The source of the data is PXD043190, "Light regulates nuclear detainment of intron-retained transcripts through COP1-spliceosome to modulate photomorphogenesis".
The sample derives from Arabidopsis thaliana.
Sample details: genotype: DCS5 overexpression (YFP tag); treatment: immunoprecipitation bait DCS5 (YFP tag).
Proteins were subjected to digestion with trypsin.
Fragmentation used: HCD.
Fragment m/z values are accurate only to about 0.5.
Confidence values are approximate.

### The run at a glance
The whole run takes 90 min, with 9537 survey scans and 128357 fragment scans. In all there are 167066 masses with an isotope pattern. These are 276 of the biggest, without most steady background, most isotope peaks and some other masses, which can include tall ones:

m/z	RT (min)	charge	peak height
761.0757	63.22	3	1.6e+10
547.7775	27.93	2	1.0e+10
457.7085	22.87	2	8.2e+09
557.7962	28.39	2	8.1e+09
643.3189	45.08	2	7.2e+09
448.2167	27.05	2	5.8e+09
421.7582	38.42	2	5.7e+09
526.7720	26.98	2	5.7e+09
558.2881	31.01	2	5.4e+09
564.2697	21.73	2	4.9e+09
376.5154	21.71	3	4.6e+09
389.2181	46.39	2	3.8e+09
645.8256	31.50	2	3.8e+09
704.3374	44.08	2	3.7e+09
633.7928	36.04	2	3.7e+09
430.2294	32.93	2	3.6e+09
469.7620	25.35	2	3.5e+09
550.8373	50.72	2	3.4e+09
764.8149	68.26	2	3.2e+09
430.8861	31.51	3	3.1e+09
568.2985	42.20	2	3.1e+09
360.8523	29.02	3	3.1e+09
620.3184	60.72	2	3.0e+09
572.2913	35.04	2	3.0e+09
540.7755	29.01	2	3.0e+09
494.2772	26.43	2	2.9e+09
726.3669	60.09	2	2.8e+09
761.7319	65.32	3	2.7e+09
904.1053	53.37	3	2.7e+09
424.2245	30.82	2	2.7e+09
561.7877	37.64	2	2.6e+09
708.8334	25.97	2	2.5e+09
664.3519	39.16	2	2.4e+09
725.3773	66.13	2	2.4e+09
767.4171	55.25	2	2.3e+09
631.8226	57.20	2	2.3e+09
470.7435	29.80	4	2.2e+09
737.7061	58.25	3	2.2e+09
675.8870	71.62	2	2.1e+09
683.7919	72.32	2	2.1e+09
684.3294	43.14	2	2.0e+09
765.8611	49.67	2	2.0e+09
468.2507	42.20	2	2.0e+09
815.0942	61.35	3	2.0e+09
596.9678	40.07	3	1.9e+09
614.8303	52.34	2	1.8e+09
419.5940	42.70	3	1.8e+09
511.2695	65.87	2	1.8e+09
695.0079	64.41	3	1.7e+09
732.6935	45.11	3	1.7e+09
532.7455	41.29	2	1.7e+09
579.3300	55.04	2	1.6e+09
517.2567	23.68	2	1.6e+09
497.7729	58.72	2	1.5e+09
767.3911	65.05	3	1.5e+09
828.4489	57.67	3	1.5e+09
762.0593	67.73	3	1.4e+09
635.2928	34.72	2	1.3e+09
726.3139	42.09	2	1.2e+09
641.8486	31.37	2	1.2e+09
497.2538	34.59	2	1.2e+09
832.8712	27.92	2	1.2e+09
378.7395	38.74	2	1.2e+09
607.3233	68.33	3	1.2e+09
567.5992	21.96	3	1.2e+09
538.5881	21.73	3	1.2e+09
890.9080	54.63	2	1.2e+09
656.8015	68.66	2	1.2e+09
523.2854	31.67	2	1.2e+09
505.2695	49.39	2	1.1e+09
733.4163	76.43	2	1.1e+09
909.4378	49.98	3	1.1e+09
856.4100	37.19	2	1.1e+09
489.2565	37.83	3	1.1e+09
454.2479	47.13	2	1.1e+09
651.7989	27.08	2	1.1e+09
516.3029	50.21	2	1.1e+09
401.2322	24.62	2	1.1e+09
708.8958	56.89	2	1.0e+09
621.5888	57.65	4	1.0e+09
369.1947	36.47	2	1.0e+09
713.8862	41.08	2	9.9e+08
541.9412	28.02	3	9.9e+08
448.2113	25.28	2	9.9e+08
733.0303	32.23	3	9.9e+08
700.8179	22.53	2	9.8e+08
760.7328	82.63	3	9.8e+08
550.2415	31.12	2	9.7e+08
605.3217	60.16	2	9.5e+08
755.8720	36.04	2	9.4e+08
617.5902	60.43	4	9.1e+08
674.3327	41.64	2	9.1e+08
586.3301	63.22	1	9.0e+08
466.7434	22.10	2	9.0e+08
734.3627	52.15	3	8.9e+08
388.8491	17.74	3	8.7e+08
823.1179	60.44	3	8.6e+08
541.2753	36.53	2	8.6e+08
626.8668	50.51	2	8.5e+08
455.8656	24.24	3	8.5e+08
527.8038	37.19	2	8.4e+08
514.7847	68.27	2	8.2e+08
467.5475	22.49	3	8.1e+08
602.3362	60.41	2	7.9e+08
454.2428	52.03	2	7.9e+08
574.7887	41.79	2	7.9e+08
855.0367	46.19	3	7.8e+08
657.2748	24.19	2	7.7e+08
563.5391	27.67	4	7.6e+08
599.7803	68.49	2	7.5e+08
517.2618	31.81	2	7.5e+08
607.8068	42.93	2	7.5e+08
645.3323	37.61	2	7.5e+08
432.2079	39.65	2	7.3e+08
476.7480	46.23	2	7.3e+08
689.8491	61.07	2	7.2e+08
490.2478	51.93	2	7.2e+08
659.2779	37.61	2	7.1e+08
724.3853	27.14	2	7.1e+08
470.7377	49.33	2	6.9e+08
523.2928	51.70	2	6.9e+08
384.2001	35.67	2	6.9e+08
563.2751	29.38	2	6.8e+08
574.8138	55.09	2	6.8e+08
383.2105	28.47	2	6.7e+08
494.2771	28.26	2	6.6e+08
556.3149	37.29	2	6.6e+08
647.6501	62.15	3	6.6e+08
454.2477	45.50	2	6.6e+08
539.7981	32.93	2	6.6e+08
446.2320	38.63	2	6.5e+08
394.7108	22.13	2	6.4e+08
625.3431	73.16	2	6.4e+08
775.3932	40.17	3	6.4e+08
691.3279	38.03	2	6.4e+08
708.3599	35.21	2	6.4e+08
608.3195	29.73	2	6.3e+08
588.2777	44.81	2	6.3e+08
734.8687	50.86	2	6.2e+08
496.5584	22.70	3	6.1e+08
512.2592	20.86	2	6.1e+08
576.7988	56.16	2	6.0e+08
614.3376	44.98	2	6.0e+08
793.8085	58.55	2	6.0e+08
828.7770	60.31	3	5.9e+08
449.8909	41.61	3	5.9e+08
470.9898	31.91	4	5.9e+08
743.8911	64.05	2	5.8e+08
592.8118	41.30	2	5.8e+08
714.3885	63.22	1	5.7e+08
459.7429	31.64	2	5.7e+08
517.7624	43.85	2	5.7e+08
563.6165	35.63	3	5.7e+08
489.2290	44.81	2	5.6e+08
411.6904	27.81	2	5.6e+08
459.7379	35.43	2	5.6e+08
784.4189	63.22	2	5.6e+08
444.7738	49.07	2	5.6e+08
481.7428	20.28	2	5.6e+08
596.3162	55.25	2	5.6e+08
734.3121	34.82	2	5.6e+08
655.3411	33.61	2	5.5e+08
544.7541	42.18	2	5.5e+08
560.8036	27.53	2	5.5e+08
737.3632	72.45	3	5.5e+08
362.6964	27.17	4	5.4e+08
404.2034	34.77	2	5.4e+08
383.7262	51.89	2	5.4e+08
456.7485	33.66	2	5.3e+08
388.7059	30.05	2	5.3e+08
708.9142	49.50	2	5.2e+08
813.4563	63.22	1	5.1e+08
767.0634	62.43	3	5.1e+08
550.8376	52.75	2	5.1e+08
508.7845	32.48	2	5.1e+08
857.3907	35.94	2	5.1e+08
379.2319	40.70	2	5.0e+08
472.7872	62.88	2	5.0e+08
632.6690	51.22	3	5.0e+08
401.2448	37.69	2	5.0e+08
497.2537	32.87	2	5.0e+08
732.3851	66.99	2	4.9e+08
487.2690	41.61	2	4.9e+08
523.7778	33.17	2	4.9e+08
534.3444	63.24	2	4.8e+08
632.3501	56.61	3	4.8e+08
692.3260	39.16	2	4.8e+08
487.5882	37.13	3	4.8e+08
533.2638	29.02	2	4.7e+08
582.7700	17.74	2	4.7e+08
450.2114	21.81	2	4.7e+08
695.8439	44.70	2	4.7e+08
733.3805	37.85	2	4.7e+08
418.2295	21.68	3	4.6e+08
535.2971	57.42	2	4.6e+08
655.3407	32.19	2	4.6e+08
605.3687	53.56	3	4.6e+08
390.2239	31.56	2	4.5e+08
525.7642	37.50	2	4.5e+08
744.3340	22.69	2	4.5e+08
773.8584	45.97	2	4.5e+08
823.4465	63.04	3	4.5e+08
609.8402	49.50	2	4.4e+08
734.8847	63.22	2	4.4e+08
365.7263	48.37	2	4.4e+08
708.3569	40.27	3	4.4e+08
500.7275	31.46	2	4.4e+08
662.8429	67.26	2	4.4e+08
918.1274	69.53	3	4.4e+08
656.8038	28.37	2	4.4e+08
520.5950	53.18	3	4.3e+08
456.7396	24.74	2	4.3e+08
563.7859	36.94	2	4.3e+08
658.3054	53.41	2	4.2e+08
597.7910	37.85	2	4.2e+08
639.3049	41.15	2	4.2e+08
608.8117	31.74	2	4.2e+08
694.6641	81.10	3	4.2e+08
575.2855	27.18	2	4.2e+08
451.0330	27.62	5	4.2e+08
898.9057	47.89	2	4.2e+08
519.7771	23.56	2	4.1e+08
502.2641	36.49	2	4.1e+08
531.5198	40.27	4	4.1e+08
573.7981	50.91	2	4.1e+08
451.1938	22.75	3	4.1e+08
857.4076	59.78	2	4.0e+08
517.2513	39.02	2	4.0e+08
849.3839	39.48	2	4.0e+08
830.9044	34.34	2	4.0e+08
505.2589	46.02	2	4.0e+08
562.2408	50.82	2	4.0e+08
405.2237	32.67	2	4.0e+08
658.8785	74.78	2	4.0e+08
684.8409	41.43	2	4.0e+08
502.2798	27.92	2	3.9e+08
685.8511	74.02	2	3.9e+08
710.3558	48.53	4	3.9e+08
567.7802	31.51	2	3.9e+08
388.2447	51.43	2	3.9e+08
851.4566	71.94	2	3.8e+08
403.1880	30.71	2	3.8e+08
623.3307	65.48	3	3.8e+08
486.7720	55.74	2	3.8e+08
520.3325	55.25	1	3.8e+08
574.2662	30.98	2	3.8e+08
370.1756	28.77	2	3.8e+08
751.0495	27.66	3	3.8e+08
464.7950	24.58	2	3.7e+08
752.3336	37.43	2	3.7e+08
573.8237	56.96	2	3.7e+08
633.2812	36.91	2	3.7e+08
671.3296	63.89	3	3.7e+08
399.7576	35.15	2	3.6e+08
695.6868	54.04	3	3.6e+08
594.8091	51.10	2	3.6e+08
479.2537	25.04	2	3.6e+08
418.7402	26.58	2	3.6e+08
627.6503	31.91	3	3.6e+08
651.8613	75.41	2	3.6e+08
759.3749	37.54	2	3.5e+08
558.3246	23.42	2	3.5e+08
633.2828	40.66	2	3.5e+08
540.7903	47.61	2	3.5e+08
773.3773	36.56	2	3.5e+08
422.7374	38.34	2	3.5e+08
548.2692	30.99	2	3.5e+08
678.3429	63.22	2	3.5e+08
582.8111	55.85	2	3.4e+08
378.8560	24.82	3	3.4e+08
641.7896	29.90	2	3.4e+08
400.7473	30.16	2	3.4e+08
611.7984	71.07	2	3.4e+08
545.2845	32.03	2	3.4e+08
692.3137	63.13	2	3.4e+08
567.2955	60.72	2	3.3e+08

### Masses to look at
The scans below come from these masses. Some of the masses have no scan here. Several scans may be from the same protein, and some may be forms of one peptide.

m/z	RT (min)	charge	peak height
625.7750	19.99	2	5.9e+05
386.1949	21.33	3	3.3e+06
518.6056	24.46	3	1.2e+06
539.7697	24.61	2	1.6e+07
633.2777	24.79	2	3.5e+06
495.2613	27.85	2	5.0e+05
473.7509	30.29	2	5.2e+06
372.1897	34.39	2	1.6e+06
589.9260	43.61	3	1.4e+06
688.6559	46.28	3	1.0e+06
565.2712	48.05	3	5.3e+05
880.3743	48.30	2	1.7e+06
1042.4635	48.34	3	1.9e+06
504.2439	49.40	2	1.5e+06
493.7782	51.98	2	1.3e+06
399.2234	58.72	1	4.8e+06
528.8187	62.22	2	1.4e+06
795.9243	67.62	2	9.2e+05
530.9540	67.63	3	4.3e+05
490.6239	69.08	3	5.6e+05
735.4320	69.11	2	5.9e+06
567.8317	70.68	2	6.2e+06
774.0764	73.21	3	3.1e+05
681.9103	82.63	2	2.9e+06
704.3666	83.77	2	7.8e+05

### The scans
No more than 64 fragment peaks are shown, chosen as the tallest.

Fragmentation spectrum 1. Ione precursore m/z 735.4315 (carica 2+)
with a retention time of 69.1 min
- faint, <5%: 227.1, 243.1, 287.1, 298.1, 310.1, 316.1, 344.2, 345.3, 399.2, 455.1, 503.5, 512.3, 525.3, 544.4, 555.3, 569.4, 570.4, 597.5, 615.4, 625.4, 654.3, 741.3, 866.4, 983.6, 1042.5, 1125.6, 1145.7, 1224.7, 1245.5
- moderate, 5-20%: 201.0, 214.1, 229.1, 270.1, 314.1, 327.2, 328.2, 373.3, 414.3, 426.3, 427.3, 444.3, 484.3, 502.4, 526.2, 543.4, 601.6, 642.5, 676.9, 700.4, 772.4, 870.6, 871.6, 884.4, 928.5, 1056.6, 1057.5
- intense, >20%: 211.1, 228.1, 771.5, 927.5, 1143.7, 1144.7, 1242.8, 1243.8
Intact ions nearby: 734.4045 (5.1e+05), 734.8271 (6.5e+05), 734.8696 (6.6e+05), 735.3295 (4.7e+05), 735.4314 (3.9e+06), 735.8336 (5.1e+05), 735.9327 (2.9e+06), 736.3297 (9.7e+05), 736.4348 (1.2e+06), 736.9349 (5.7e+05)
Potential peptides:
1) VQVSEGVAVVELLK (prob. 99%)
Protein: hypothetical protein (AXX17_At5g14380, A0A384L8F9)
Annotated peaks: 373.3: y3 | 502.4: y4 | 601.6: y5 | 700.4: y6 | 771.5: y7 | 870.6: y8 | 927.5: y9 | 1056.6: y10 | 1143.7: y11 | 1242.8: y12 | 228.1: b2 | 327.2: b3 | 414.3: b4 | 543.4: b5 | 243.1: y2-NH3 | 484.3: y4-H2O | 1125.6: y11-H2O | 1224.7: y12-H2O | 211.1: b2-NH3 | 310.1: b3-NH3 | 525.3: b5-H2O | 526.2: b5-NH3 | 503.5: y4 13C | 772.4: y7 13C | 871.6: y8 13C | 928.5: y9 13C | 1057.5: y10 13C | 1144.7: y11 13C | 1243.8: y12 13C

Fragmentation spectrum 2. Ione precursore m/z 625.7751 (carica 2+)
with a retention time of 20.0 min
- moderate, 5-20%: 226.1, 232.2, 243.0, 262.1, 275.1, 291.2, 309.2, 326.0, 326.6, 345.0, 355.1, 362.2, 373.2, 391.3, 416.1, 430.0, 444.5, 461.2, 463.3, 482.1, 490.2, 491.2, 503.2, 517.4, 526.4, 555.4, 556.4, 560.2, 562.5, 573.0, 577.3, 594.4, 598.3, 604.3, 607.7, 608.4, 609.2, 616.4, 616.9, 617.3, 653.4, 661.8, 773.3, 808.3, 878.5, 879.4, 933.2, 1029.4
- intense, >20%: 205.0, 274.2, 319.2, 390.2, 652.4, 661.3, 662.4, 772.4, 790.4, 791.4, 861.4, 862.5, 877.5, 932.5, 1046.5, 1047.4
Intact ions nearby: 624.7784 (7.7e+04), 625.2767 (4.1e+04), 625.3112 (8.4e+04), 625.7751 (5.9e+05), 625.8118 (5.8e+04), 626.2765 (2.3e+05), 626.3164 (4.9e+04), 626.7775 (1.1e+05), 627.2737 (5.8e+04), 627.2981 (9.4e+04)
Potential peptides:
1) GM[Oxidation]NAAEGNTDVR (prob. 99%)
Protein: Importin subunit beta-1 (KPNB1, Q9FJD4)
Annotated peaks: 274.2: y2 | 490.2: y4 | 604.3: y5 | 661.3: y6 | 790.4: y7 | 861.4: y8 | 932.5: y9 | 1046.5: y10 | 205.0: b2 | 319.2: b3 | 390.2: b4 | 461.2: b5 | 772.4: y7-H2O | 373.2: b4-NH3 | 291.2: a3 | 362.2: a4 | 616.9: prec-H2O 2+ | 391.3: b4 13C | 791.4: y7 13C | 862.5: y8 13C | 1047.4: y10 13C

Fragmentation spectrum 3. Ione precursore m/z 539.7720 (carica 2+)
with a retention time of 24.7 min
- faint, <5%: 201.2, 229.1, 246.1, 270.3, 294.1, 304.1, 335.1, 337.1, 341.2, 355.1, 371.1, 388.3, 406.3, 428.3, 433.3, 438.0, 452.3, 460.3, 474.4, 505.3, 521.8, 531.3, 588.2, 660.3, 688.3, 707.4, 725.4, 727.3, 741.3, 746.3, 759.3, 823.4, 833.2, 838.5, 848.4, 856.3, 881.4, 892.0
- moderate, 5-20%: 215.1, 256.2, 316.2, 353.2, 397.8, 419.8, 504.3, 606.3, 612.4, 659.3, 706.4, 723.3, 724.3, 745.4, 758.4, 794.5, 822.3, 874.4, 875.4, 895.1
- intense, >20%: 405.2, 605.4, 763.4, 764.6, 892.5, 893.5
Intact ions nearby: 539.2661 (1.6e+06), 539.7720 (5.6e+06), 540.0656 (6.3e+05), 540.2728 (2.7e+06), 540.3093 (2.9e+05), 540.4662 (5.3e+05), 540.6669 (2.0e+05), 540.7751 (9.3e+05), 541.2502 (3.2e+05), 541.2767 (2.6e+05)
Potential peptides:
1) SVEGTTVTER (prob. 99%)
Protein: Uroporphyrinogen decarboxylase 2, chloroplastic (HEME2, O22886)
Annotated peaks: 304.1: y2 | 405.2: y3 | 504.3: y4 | 605.4: y5 | 706.4: y6 | 763.4: y7 | 892.5: y8 | 316.2: b3 | 745.4: y7-H2O | 874.4: y8-H2O | 355.1: b4-H2O | 406.3: y3 13C | 505.3: y4 13C | 606.3: y5 13C | 707.4: y6 13C | 893.5: y8 13C

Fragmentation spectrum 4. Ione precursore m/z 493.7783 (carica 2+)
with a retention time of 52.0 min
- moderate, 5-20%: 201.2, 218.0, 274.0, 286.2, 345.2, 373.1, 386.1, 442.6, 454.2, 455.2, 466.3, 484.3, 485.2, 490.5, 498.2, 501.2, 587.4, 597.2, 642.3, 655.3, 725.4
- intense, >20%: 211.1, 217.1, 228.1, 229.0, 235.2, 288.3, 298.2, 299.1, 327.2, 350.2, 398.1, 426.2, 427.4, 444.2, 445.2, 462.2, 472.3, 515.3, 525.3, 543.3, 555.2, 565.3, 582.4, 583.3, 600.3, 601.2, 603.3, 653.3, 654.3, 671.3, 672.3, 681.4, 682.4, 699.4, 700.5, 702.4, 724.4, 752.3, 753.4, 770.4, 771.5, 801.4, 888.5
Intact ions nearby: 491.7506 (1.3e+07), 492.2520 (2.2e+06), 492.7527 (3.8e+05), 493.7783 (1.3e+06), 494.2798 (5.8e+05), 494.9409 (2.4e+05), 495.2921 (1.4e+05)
Relative to scan 1, this peptide measures about 483.31 Da lighter. Shared peaks include that scan's b2, b3 and b5. Moved by the same mass: scan 1's y6 to 217.1 (y2 here), y7 to 288.3 (y3 here), y9 to 444.2 (y5 here).
Potential peptides:
1) VQVSEGVAVV (prob. 99%)
Protein: hypothetical protein (AXX17_At5g14380, A0A384L8F9)
Annotated peaks: 217.1: y2 | 288.3: y3 | 444.2: y5 | 228.1: b2 | 327.2: b3 | 543.3: b5 | 600.3: b6 | 699.4: b7 | 770.4: b8 | 211.1: b2-NH3 | 525.3: b5-H2O | 681.4: b7-H2O | 752.3: b8-H2O | 445.2: y5 13C | 601.2: b6 13C | 700.5: b7 13C

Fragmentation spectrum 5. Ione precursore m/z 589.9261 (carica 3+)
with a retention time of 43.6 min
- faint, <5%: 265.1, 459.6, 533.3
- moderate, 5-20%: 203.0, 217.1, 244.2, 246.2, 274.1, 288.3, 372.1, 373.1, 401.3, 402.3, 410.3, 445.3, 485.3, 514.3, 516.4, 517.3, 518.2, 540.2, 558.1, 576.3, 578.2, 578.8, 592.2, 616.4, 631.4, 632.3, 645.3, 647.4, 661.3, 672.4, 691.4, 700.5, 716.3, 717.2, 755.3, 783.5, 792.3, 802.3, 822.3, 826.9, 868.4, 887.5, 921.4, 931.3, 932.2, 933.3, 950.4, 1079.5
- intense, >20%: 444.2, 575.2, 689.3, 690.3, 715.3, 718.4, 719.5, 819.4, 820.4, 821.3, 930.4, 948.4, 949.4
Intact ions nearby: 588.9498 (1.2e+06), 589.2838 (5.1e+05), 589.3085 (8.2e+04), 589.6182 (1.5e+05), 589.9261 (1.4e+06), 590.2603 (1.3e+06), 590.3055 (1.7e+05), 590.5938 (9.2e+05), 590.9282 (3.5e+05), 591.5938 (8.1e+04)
Potential peptides:
1) RGDDMNMETSDDLIR (prob. 99%)
Protein: Brefeldin A-inhibited guanine nucleotide-exchange protein 3 (BIG3, Q9LPC5)
Annotated peaks: 288.3: y2 | 401.3: y3 | 516.4: y4 | 631.4: y5 | 718.4: y6 | 819.4: y7 | 410.3: y7 2+ | 948.4: y8 | 1079.5: y9 | 540.2: y9 2+ | 444.2: b4 | 575.2: b5 | 689.3: b6 | 700.5: y6-H2O | 930.4: y8-H2O | 672.4: b6-NH3 | 661.3: a6 | 445.3: b4 13C | 576.3: b5 13C | 632.3: y5 13C | 690.3: b6 13C | 719.5: y6 13C | 931.3: y8-H2O 13C

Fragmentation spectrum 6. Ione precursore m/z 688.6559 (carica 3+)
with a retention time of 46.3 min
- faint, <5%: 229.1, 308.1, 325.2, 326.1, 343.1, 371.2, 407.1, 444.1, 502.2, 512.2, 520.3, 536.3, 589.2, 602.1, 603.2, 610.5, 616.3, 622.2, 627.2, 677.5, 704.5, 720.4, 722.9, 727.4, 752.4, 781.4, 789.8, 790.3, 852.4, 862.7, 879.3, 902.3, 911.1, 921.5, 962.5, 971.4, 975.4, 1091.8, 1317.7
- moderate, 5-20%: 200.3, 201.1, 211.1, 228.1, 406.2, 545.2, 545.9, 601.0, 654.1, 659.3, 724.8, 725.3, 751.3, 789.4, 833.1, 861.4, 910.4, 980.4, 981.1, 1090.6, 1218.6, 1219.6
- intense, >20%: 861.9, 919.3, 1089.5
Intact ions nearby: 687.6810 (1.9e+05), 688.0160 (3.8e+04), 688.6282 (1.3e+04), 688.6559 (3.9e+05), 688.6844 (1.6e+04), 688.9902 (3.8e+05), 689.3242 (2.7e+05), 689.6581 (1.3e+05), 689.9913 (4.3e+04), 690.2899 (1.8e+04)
Potential peptides:
1) NLDGSEMVEPLKETDGSSR (prob. 99%)
Protein: Uncharacterized protein AT4g20720 (F21C20.70, Q9SVH5)
Annotated peaks: 406.2: y4 | 622.2: y6 | 751.3: y7 | 879.3: y8 | 1089.5: y10 | 545.2: y10 2+ | 1218.6: y11 | 1317.7: y12 | 659.3: y12 2+ | 724.8: y13 2+ | 789.4: y14 2+ | 833.1: y15 2+ | 861.9: y16 2+ | 919.3: y17 2+ | 228.1: b2 | 343.1: b3 | 616.3: b6 | 601.0: y11-H2O 2+ | 211.1: b2-NH3 | 326.1: b3-NH3 | 910.4: y17-NH3 2+ or y17-H2O 2+ | 407.1: y4 13C | 752.4: y7 13C | 1090.6: y10 13C

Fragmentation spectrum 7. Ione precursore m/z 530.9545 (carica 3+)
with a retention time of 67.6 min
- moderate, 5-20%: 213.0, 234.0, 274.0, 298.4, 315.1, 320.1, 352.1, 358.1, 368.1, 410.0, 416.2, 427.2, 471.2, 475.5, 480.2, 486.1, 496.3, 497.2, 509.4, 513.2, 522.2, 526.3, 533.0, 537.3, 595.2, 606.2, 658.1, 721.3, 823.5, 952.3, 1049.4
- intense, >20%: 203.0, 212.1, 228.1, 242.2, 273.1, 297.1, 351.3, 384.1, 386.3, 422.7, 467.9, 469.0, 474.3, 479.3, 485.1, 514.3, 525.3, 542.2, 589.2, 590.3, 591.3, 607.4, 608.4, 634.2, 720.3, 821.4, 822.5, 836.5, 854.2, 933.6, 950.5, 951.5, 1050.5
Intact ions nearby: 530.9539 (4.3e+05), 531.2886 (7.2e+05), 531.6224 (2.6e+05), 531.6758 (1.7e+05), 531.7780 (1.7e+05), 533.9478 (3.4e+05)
Potential peptides:
1) GVASNLVETIQGAGFK (prob. 99%)
Protein: hypothetical protein (AXX17_At5g14380, A0A384L8F9)
Annotated peaks: 351.3: y3 | 479.3: y5 | 607.4: y6 | 720.3: y7 | 821.4: y8 | 950.5: y9 | 228.1: b3 | 315.1: b4 | 542.2: b6 | 590.3: y6-NH3 | 297.1: b4-H2O | 480.2: y5 13C | 608.4: y6 13C | 721.3: y7 13C | 822.5: y8 13C | 951.5: y9 13C

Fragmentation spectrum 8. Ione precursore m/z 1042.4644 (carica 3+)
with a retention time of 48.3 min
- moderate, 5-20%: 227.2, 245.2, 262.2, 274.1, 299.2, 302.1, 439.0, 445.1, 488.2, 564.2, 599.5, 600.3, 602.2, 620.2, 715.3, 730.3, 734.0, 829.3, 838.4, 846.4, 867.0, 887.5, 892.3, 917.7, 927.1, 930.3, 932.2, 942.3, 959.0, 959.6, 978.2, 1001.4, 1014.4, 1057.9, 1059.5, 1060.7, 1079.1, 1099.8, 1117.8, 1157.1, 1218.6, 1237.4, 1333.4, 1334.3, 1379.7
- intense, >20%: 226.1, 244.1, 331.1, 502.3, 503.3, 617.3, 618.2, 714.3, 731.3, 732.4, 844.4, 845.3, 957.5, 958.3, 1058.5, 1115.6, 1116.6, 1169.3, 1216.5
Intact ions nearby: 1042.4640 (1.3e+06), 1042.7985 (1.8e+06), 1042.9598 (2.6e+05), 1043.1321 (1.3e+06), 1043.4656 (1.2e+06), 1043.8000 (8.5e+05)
Potential peptides: not identified

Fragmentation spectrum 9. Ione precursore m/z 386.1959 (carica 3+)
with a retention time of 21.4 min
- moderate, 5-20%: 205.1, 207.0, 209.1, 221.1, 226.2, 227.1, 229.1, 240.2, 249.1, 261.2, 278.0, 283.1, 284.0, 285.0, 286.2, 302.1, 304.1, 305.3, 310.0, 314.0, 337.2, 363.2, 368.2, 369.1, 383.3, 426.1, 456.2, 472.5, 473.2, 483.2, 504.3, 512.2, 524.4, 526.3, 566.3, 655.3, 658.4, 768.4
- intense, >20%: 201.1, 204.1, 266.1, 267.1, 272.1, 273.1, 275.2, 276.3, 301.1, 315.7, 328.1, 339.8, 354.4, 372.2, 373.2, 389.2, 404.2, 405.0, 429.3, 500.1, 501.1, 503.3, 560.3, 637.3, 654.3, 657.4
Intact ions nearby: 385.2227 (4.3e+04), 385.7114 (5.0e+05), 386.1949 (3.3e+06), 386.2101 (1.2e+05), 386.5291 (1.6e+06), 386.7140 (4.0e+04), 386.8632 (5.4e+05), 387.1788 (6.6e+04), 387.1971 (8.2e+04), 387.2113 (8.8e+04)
Potential peptides:
1) AYHQPGVEAGK (prob. 99%)
Protein: Glucose-6-phosphate isomerase 1, chloroplastic (PGI1, Q8H103)
Annotated peaks: 204.1: y2 | 275.2: y3 | 404.2: y4 | 503.3: y5 | 560.3: y6 | 657.4: y7 | 372.2: b3 | 500.1: b4 | 654.3: b6 | 483.2: b4-NH3 | 501.1: b4 13C | 655.3: b6 13C | 658.4: y7 13C

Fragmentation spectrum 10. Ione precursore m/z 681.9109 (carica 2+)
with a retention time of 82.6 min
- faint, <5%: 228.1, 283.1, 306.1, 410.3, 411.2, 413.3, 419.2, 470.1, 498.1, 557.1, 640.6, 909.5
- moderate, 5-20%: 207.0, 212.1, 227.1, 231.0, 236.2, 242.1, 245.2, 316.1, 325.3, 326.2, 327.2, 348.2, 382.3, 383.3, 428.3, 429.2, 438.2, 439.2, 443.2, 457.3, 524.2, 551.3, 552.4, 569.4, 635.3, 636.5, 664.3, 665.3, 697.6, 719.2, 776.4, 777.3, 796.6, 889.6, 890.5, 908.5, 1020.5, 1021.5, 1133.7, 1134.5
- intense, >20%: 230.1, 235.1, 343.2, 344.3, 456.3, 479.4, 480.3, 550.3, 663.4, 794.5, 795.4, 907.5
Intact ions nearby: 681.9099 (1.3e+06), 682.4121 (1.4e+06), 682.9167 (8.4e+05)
Potential peptides:
1) TQLLIPFAPHIL (prob. 99%)
Protein: Importin subunit beta-1 (KPNB1, Q9FJD4)
Annotated peaks: 245.2: y2 | 382.3: y3 | 479.4: y4 | 550.3: y5 | 697.6: y6 | 794.5: y7 | 907.5: y8 | 1020.5: y9 | 1133.7: y10 | 230.1: b2 | 343.2: b3 | 456.3: b4 | 569.4: b5 | 227.1: y2-H2O | 889.6: y8-H2O | 212.1: b2-H2O | 325.3: b3-H2O | 438.2: b4-H2O | 428.3: a4 | 457.3: b4 13C | 480.3: y4 13C | 890.5: y8-H2O 13C | 908.5: y8 13C | 1134.5: y10 13C

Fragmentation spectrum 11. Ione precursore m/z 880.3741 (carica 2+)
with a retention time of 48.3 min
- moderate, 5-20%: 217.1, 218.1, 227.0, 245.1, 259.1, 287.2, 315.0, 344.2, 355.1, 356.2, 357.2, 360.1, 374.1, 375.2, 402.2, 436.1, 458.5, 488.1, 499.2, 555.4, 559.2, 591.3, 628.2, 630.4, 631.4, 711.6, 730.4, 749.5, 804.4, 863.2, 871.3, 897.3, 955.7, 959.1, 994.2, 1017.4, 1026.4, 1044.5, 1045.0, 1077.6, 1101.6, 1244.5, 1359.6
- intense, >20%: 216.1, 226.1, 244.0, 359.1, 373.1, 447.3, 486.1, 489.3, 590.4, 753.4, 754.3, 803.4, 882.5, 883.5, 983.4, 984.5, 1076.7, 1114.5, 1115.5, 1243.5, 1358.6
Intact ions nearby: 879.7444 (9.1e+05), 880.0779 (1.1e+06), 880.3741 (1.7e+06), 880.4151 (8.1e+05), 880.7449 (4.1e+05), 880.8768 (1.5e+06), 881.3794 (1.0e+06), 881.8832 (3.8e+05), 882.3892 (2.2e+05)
Potential peptides:
1) SAGADDEMTEYTNSLR (prob. 99%)
Protein: Importin subunit beta-1 (KPNB1, Q9FJD4)
Annotated peaks: 375.2: y3 | 489.3: y4 | 590.4: y5 | 753.4: y6 | 882.5: y7 | 983.4: y8 | 1114.5: y9 | 1243.5: y10 | 1358.6: y11 | 216.1: b3 | 287.2: b4 | 402.2: b5 | 499.2: b6-H2O | 628.2: b7-H2O | 259.1: a4 | 871.3: prec-H2O 2+ | 591.3: y5 13C | 754.3: y6 13C | 883.5: y7 13C | 984.5: y8 13C | 1115.5: y9 13C | 1244.5: y10 13C | 1359.6: y11 13C

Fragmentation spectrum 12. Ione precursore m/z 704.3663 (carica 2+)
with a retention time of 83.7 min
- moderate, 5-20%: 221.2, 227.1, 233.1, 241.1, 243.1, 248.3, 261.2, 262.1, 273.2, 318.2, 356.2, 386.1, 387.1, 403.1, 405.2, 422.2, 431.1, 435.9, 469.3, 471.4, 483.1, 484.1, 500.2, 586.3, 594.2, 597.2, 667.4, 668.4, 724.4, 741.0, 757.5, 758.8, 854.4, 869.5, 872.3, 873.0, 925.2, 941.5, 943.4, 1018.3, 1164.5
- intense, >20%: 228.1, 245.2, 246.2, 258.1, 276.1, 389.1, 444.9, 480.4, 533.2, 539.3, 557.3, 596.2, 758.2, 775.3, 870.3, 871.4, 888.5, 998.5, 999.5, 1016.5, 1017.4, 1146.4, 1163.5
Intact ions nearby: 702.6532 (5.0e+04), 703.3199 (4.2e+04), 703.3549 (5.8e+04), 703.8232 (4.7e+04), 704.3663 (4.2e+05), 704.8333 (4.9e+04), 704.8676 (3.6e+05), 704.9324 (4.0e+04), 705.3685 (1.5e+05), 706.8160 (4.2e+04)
Potential peptides:
1) QFQEQNLAGFLL (prob. 99%)
Protein: Importin subunit beta-1 (KPNB1, Q9FJD4)
Annotated peaks: 245.2: y2 | 276.1: b2 | 533.2: b4 | 775.3: b6 | 888.5: b7 | 1016.5: b9 | 1163.5: b10 | 258.1: b2-H2O | 387.1: b3-NH3 | 758.2: b6-NH3 | 871.4: b7-NH3 | 941.5: b8-H2O | 998.5: b9-H2O | 872.3: b7-NH3 13C | 1017.4: b9 13C | 1164.5: b10 13C

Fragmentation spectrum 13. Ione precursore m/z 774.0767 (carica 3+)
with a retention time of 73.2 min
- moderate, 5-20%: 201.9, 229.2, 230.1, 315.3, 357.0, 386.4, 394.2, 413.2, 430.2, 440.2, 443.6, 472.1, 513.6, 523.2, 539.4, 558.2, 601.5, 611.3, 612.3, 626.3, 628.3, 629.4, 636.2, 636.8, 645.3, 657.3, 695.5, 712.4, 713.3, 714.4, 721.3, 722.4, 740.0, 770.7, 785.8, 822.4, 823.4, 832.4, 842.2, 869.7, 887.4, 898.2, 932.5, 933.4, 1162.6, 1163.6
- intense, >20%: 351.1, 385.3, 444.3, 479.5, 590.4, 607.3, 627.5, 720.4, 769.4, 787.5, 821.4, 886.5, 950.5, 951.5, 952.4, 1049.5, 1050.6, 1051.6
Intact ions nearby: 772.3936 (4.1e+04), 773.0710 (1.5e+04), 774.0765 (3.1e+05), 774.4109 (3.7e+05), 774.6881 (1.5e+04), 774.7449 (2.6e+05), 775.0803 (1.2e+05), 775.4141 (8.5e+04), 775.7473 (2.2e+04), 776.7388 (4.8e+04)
Compared with scan 7, the neutral mass is about 729.37 Da heavier. The peaks in common include scan 7's y3, y6, y7, y8 and y9.
Potential peptides:
1) QTTVQATGVASNLVETIQGAGFK (prob. 99%)
Protein: hypothetical protein (AXX17_At5g14380, A0A384L8F9)
Annotated peaks: 351.1: y3 | 607.3: y6 | 720.4: y7 | 821.4: y8 | 950.5: y9 | 1049.5: y10 | 1162.6: y11 | 430.2: b4 | 558.2: b5 | 886.5: b9 | 523.2: b11 2+ | 636.8: b13 2+ | 932.5: y9-H2O | 413.2: b4-NH3 | 611.3: b6-H2O | 712.4: b7-H2O | 769.4: b8-H2O | 627.5: b13-H2O 2+ | 479.5: b10 2+ or y5 | 721.3: y7 13C | 822.4: y8 13C | 887.4: b9 13C | 951.5: y9 13C | 1050.6: y10 13C | 1163.6: y11 13C

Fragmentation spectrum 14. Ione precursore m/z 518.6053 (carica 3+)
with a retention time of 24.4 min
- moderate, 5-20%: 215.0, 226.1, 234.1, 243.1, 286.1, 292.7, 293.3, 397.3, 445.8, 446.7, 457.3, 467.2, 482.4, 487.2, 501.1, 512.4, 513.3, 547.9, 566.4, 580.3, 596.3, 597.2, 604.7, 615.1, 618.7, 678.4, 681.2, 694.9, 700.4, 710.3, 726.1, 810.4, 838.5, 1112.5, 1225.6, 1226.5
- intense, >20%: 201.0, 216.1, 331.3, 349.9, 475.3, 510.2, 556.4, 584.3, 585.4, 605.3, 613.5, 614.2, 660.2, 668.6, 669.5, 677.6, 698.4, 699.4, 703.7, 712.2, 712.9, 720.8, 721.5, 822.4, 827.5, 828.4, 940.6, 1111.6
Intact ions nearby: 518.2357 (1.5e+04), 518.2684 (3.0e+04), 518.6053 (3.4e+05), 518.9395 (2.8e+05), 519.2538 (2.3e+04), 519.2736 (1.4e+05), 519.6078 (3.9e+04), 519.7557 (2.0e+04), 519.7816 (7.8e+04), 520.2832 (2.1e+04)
Potential peptides:
1) LSQNGNIENPRPSK (prob. 99%)
Protein: Allene oxide cyclase 2, chloroplastic (AOC2, Q9LS02)
Annotated peaks: 234.1: y2 | 331.3: y3 | 487.2: y4 | 584.3: y5 | 292.7: y5 2+ | 698.4: y6 | 349.9: y6 2+ | 827.5: y7 | 940.6: y8 | 1111.6: y10 | 556.4: y10 2+ | 1225.6: y11 | 613.5: y11 2+ | 677.6: y12 2+ | 720.8: y13 2+ | 201.0: b2 | 216.1: y2-H2O | 566.4: y5-H2O | 596.3: b6-H2O | 597.2: b6-NH3 | 585.4: y5 13C | 828.4: y7 13C | 1112.5: y10 13C

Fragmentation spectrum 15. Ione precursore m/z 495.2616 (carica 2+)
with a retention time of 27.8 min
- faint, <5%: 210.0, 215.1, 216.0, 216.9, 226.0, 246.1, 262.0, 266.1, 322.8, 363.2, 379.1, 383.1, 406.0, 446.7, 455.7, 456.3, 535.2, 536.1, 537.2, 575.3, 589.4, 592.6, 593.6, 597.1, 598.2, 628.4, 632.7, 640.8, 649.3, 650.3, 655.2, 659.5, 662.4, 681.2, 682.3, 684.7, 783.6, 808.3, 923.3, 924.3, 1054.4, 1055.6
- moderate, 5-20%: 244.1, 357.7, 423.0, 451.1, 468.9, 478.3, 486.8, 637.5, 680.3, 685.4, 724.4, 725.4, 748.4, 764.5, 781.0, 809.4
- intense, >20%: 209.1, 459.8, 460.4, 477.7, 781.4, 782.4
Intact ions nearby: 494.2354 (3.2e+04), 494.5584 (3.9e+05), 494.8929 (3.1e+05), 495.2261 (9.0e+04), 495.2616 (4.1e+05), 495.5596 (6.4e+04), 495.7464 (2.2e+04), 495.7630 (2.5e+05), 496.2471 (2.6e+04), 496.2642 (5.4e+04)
Potential peptides:
1) AHGSTLFTR (prob. 99%)
Protein: Polyribonucleotide nucleotidyltransferase 1, chloroplastic (PNP1, Q8GZQ3)
Annotated peaks: 637.5: y5 | 724.4: y6 | 781.4: y7 | 459.8: y8 2+ | 209.1: b2 | 266.1: b3 | 764.5: y7-NH3 | 725.4: y6 13C | 782.4: y7 13C

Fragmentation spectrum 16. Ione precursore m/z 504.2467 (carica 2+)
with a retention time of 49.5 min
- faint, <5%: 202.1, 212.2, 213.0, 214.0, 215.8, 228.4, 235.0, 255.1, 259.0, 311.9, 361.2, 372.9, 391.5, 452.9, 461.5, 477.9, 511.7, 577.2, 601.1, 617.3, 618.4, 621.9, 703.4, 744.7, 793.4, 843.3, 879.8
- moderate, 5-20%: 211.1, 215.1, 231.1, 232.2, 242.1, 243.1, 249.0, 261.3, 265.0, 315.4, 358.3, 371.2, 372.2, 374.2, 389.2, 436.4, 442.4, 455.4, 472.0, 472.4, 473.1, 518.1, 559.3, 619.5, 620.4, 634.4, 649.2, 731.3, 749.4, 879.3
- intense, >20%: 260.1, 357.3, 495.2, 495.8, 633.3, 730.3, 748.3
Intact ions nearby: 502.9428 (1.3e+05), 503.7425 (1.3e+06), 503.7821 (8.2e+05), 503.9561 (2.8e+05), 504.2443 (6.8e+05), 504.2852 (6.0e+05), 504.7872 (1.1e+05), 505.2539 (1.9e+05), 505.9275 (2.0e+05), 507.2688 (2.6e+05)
Potential peptides:
1) QMEFDPIK (prob. 99%)
Protein: hypothetical protein (AT9943_LOCUS3398, A0A7G2DWB9)
Annotated peaks: 357.3: y3 | 472.4: y4 | 619.5: y5 | 879.3: y7 | 389.2: b3 | 371.2: b3-H2O | 372.2: b3-NH3 | 518.1: b4-H2O | 633.3: b5-H2O | 730.3: b6-H2O | 843.3: b7-H2O | 232.2: a2 | 361.2: a3 | 242.1: b2-H2O or y2-H2O | 243.1: b2-NH3 or y2-NH3 | 260.1: b2 or y2 | 748.3: y6 or b6 | 495.2: prec-H2O 2+ | 358.3: y3 13C | 620.4: y5 13C | 634.4: b5-H2O 13C

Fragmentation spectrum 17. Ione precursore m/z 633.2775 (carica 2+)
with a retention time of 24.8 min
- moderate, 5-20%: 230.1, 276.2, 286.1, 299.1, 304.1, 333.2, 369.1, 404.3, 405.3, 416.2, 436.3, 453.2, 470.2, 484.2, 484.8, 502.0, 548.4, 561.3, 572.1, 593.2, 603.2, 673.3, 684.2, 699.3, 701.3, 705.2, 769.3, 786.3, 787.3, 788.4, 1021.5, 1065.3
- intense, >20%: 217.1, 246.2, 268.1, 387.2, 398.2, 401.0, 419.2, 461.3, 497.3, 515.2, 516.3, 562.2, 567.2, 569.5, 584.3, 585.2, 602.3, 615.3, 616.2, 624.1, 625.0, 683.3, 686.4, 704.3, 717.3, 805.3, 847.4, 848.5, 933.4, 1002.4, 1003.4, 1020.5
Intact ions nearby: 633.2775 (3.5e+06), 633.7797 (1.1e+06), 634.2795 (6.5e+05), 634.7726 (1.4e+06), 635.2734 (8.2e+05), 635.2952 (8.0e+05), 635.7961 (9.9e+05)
Potential peptides:
1) SESDPSTTQSVQ (prob. 99%)
Protein: Brefeldin A-inhibited guanine nucleotide-exchange protein 3 (BIG3, Q9LPC5)
Annotated peaks: 246.2: y2 | 333.2: y3 | 461.3: y4 | 562.2: y5 | 847.4: y8 | 217.1: b2 | 304.1: b3 | 419.2: b4 | 704.3: b7 | 805.3: b8 | 933.4: b9 | 1020.5: b10 | 286.1: b3-H2O | 787.3: b8-H2O | 1002.4: b10-H2O | 276.2: a3 | 705.2: b7 13C | 848.5: y8 13C | 1021.5: b10 13C

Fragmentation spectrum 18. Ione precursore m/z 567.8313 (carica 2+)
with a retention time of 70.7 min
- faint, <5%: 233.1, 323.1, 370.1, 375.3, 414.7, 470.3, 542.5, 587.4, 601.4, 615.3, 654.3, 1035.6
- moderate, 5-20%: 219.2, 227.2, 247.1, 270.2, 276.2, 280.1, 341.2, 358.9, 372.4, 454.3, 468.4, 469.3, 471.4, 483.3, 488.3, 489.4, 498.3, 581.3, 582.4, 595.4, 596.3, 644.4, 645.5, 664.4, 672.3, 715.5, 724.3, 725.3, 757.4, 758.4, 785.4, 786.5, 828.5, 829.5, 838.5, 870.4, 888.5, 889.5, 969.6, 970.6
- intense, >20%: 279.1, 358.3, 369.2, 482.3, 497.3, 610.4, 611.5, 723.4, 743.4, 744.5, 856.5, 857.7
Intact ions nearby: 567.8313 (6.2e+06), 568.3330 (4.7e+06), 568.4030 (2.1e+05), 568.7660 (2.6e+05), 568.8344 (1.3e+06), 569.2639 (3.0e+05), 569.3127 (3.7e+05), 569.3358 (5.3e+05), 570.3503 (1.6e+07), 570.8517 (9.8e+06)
Potential peptides:
1) VFKPDGVILF (prob. 99%)
Protein: Uroporphyrinogen decarboxylase 2, chloroplastic (HEME2, O22886)
Annotated peaks: 279.1: y2 | 888.5: y8 | 1035.6: y9 | 247.1: b2 | 375.3: b3 | 587.4: b5 | 644.4: b6 | 743.4: b7 | 856.5: b8 | 969.6: b9 | 870.4: y8-H2O | 358.3: b3-NH3 | 454.3: b4-H2O | 838.5: b8-H2O | 219.2: a2 | 715.5: a7 | 828.5: a8 | 744.5: b7 13C | 857.7: b8 13C | 889.5: y8 13C | 970.6: b9 13C

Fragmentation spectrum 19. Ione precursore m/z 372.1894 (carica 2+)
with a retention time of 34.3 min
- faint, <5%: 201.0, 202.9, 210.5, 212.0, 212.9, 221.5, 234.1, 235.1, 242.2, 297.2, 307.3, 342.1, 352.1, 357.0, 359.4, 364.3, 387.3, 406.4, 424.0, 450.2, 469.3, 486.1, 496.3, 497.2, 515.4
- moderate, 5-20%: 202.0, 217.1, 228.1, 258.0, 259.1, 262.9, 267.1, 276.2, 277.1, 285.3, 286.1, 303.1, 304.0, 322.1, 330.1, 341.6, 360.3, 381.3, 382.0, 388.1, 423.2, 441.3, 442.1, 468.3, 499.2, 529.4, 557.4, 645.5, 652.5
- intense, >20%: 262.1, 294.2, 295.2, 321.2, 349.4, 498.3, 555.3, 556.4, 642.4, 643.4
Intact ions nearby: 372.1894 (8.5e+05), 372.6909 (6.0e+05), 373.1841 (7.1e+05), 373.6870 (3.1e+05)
Potential peptides:
1) TSGGFFK (prob. 98%)
Protein: Polyribonucleotide nucleotidyltransferase 1, chloroplastic (PNP1, Q8GZQ3)
Annotated peaks: 294.2: y2 | 441.3: y3 | 498.3: y4 | 555.3: y5 | 642.4: y6 | 303.1: b4 | 450.2: b5 | 276.2: y2-H2O | 423.2: y3-H2O | 228.1: b3-H2O | 424.0: y3-H2O 13C | 499.2: y4 13C | 556.4: y5 13C | 643.4: y6 13C

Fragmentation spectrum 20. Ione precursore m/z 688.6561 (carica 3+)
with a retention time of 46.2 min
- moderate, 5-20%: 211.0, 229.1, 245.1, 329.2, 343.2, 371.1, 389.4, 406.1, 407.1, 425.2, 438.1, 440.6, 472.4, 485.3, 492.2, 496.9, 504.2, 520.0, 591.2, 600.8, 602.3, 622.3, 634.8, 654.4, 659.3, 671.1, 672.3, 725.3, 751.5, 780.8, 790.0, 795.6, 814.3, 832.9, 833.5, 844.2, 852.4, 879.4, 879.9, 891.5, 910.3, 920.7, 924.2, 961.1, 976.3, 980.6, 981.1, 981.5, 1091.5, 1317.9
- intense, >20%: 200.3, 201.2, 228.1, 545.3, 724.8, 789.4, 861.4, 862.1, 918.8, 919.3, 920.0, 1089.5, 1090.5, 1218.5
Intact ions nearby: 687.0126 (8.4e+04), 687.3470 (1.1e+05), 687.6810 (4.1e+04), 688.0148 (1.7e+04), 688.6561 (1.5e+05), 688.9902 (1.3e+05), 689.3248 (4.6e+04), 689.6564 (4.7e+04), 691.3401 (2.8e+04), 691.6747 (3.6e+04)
Same precursor as scan 6 and at about the same time. The peaks in common include that scan's y11, y12, y12 2+, y13 2+, y14 2+, y15 2+, y16 2+ and y17 2+.
Potential peptides:
1) NLDGSEMVEPLKETDGSSR (prob. 99%)
Protein: Uncharacterized protein AT4g20720 (F21C20.70, Q9SVH5)
Annotated peaks: 406.1: y4 | 622.3: y6 | 751.5: y7 | 879.4: y8 | 496.9: y9 2+ | 1089.5: y10 | 545.3: y10 2+ | 1218.5: y11 | 1317.9: y12 | 659.3: y12 2+ | 724.8: y13 2+ | 789.4: y14 2+ | 832.9: y15 2+ | 861.4: y16 2+ | 919.3: y17 2+ | 228.1: b2 | 343.2: b3 | 245.1: y2-NH3 | 504.2: y5-NH3 | 600.8: y11-H2O 2+ | 852.4: y16-H2O 2+ | 211.0: b2-NH3 | 407.1: y4 13C

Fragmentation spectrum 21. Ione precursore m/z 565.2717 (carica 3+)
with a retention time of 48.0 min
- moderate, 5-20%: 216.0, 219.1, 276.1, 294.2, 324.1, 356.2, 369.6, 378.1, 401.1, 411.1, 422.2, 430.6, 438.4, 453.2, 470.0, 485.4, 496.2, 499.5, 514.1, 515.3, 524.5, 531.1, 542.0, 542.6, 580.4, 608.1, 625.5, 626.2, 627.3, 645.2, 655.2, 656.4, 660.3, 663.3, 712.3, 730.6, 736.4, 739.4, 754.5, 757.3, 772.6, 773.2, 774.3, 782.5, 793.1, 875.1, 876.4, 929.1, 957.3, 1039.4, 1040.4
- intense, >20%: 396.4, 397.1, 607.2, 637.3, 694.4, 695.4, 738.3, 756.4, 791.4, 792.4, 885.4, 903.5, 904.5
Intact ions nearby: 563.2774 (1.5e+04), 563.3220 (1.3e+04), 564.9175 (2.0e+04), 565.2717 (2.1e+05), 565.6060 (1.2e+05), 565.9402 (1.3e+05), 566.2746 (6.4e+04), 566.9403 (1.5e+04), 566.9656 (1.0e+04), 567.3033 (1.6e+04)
Potential peptides:
1) MSGEHLTFPGGGTQFK (prob. 99%)
Protein: Probable methyltransferase PMT25 (At2g34300, Q0WT31)
Annotated peaks: 294.2: y2 | 422.2: y3 | 580.4: y5 | 694.4: y7 | 791.4: y8 | 396.4: y8 2+ | 470.0: y9 2+ | 1039.4: y10 | 645.2: y12 2+ | 219.1: b2 | 276.1: b3 | 542.0: b5 | 655.2: b6 | 756.4: b7 | 903.5: b8 | 885.4: b8-H2O | 627.3: a6 | 637.3: y6 or b6-H2O | 738.3: y14 2+ or b7-H2O | 656.4: b6 13C | 695.4: y7 13C | 757.3: b7 13C | 792.4: y8 13C | 904.5: b8 13C | 1040.4: y10 13C

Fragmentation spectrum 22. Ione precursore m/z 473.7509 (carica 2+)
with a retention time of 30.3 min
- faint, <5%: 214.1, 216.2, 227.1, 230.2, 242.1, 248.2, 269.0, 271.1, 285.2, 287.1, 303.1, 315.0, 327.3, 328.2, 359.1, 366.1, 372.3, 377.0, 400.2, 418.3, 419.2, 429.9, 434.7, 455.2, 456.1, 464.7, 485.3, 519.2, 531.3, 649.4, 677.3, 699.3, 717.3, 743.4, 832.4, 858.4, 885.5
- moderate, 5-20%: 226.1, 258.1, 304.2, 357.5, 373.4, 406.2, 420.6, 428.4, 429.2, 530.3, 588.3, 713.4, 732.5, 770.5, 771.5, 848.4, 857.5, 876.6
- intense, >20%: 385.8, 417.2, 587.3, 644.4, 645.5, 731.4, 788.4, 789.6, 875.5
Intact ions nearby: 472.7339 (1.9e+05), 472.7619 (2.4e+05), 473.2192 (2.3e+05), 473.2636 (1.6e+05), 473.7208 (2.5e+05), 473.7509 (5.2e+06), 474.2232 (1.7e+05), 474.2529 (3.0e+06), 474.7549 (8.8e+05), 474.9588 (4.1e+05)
Potential peptides:
1) ASGSGGLLER (prob. 99%)
Protein: Uroporphyrinogen decarboxylase 2, chloroplastic (HEME2, O22886)
Annotated peaks: 304.2: y2 | 417.2: y3 | 530.3: y4 | 587.3: y5 | 644.4: y6 | 731.4: y7 | 788.4: y8 | 875.5: y9 | 216.2: b3 | 303.1: b4 | 287.1: y2-NH3 | 713.4: y7-H2O | 770.5: y8-H2O | 385.8: y8-H2O 2+ | 857.5: y9-H2O | 285.2: b4-H2O | 418.3: y3 13C | 531.3: y4 13C | 588.3: y5 13C | 645.5: y6 13C | 732.5: y7 13C | 789.6: y8 13C | 876.6: y9 13C

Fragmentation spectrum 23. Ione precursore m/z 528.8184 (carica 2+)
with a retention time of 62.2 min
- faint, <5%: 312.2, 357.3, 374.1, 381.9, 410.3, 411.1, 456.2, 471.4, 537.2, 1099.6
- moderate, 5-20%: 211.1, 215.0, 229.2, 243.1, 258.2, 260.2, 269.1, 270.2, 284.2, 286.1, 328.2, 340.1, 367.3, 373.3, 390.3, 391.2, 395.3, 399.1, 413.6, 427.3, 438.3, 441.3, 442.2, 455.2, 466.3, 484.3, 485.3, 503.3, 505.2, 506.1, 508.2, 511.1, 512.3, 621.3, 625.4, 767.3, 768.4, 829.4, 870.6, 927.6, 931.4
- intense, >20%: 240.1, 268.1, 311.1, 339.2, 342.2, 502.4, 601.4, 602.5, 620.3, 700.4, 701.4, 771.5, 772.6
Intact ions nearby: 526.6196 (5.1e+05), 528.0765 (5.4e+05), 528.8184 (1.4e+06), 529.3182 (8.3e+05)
Compared with scan 1, this peptide measures about 413.23 Da lighter. Recurring here: scan 1's y3, y4, y5, y6, y7, y8 and y9.
Potential peptides:
1) EGVAVVELLK (prob. 99%)
Protein: hypothetical protein (AXX17_At5g14380, A0A384L8F9)
Annotated peaks: 260.2: y2 | 373.3: y3 | 502.4: y4 | 601.4: y5 | 700.4: y6 | 771.5: y7 | 870.6: y8 | 927.6: y9 | 286.1: b3 | 357.3: b4 | 484.3: y4-H2O | 268.1: b3-H2O | 339.2: b4-H2O | 438.3: b5-H2O | 258.2: a3 | 374.1: y3 13C | 503.3: y4 13C | 602.5: y5 13C | 701.4: y6 13C | 772.6: y7 13C

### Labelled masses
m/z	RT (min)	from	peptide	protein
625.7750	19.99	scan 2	GM[Oxidation]NAAEGNTDVR	KPNB1
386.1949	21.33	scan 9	AYHQPGVEAGK	PGI1
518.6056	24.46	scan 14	LSQNGNIENPRPSK	AOC2
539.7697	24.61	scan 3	SVEGTTVTER	HEME2
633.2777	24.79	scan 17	SESDPSTTQSVQ	BIG3
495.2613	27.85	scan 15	AHGSTLFTR	PNP1
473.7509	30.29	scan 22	ASGSGGLLER	HEME2
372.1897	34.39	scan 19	TSGGFFK	PNP1
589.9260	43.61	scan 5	RGDDMNMETSDDLIR	BIG3
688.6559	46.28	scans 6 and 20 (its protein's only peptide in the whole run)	NLDGSEMVEPLKETDGSSR	F21C20.70 (rests on one peptide)
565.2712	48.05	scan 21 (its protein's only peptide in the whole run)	MSGEHLTFPGGGTQFK	At2g34300 (rests on one peptide)
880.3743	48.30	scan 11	SAGADDEMTEYTNSLR	KPNB1
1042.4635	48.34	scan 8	unassigned	-
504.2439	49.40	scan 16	QMEFDPIK	hypothetical protein (A0A7G2DWB9)
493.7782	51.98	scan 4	VQVSEGVAVV	hypothetical protein (A0A384L8F9)
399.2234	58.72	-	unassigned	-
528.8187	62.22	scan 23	EGVAVVELLK	hypothetical protein (A0A384L8F9)
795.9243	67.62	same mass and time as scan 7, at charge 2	GVASNLVETIQGAGFK	hypothetical protein (A0A384L8F9)
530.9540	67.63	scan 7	GVASNLVETIQGAGFK	hypothetical protein (A0A384L8F9)
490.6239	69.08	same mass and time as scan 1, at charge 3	VQVSEGVAVVELLK	hypothetical protein (A0A384L8F9)
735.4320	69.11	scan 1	VQVSEGVAVVELLK	hypothetical protein (A0A384L8F9)
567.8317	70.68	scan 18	VFKPDGVILF	HEME2
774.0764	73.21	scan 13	QTTVQATGVASNLVETIQGAGFK	hypothetical protein (A0A384L8F9)
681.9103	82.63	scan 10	TQLLIPFAPHIL	KPNB1
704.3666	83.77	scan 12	QFQEQNLAGFLL	KPNB1

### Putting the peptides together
- Scans 1, 4, 7, 13 and 23: 5 peptides of hypothetical protein (AXX17_At5g14380, A0A384L8F9). These scans cover residues 126-162 of its 178 residues.
- Scans 2, 10, 11 and 12: 4 peptides of Importin subunit beta-1 (KPNB1, Q9FJD4). These scans cover residues 29-40, 182-193, 747-762 and 782-793 of its 870 residues.
- Scans 3, 18 and 22: 3 peptides of Uroporphyrinogen decarboxylase 2, chloroplastic (HEME2, O22886). These scans cover residues 37-46, 113-122 and 294-303 of its 394 residues.
- Scans 5 and 17: 2 peptides of Brefeldin A-inhibited guanine nucleotide-exchange protein 3 (BIG3, Q9LPC5). These scans cover residues 233-244 and 824-838 of its 1750 residues.
- Scans 15 and 19: 2 peptides of Polyribonucleotide nucleotidyltransferase 1, chloroplastic (PNP1, Q8GZQ3). These scans cover residues 156-162 and 469-477 of its 922 residues.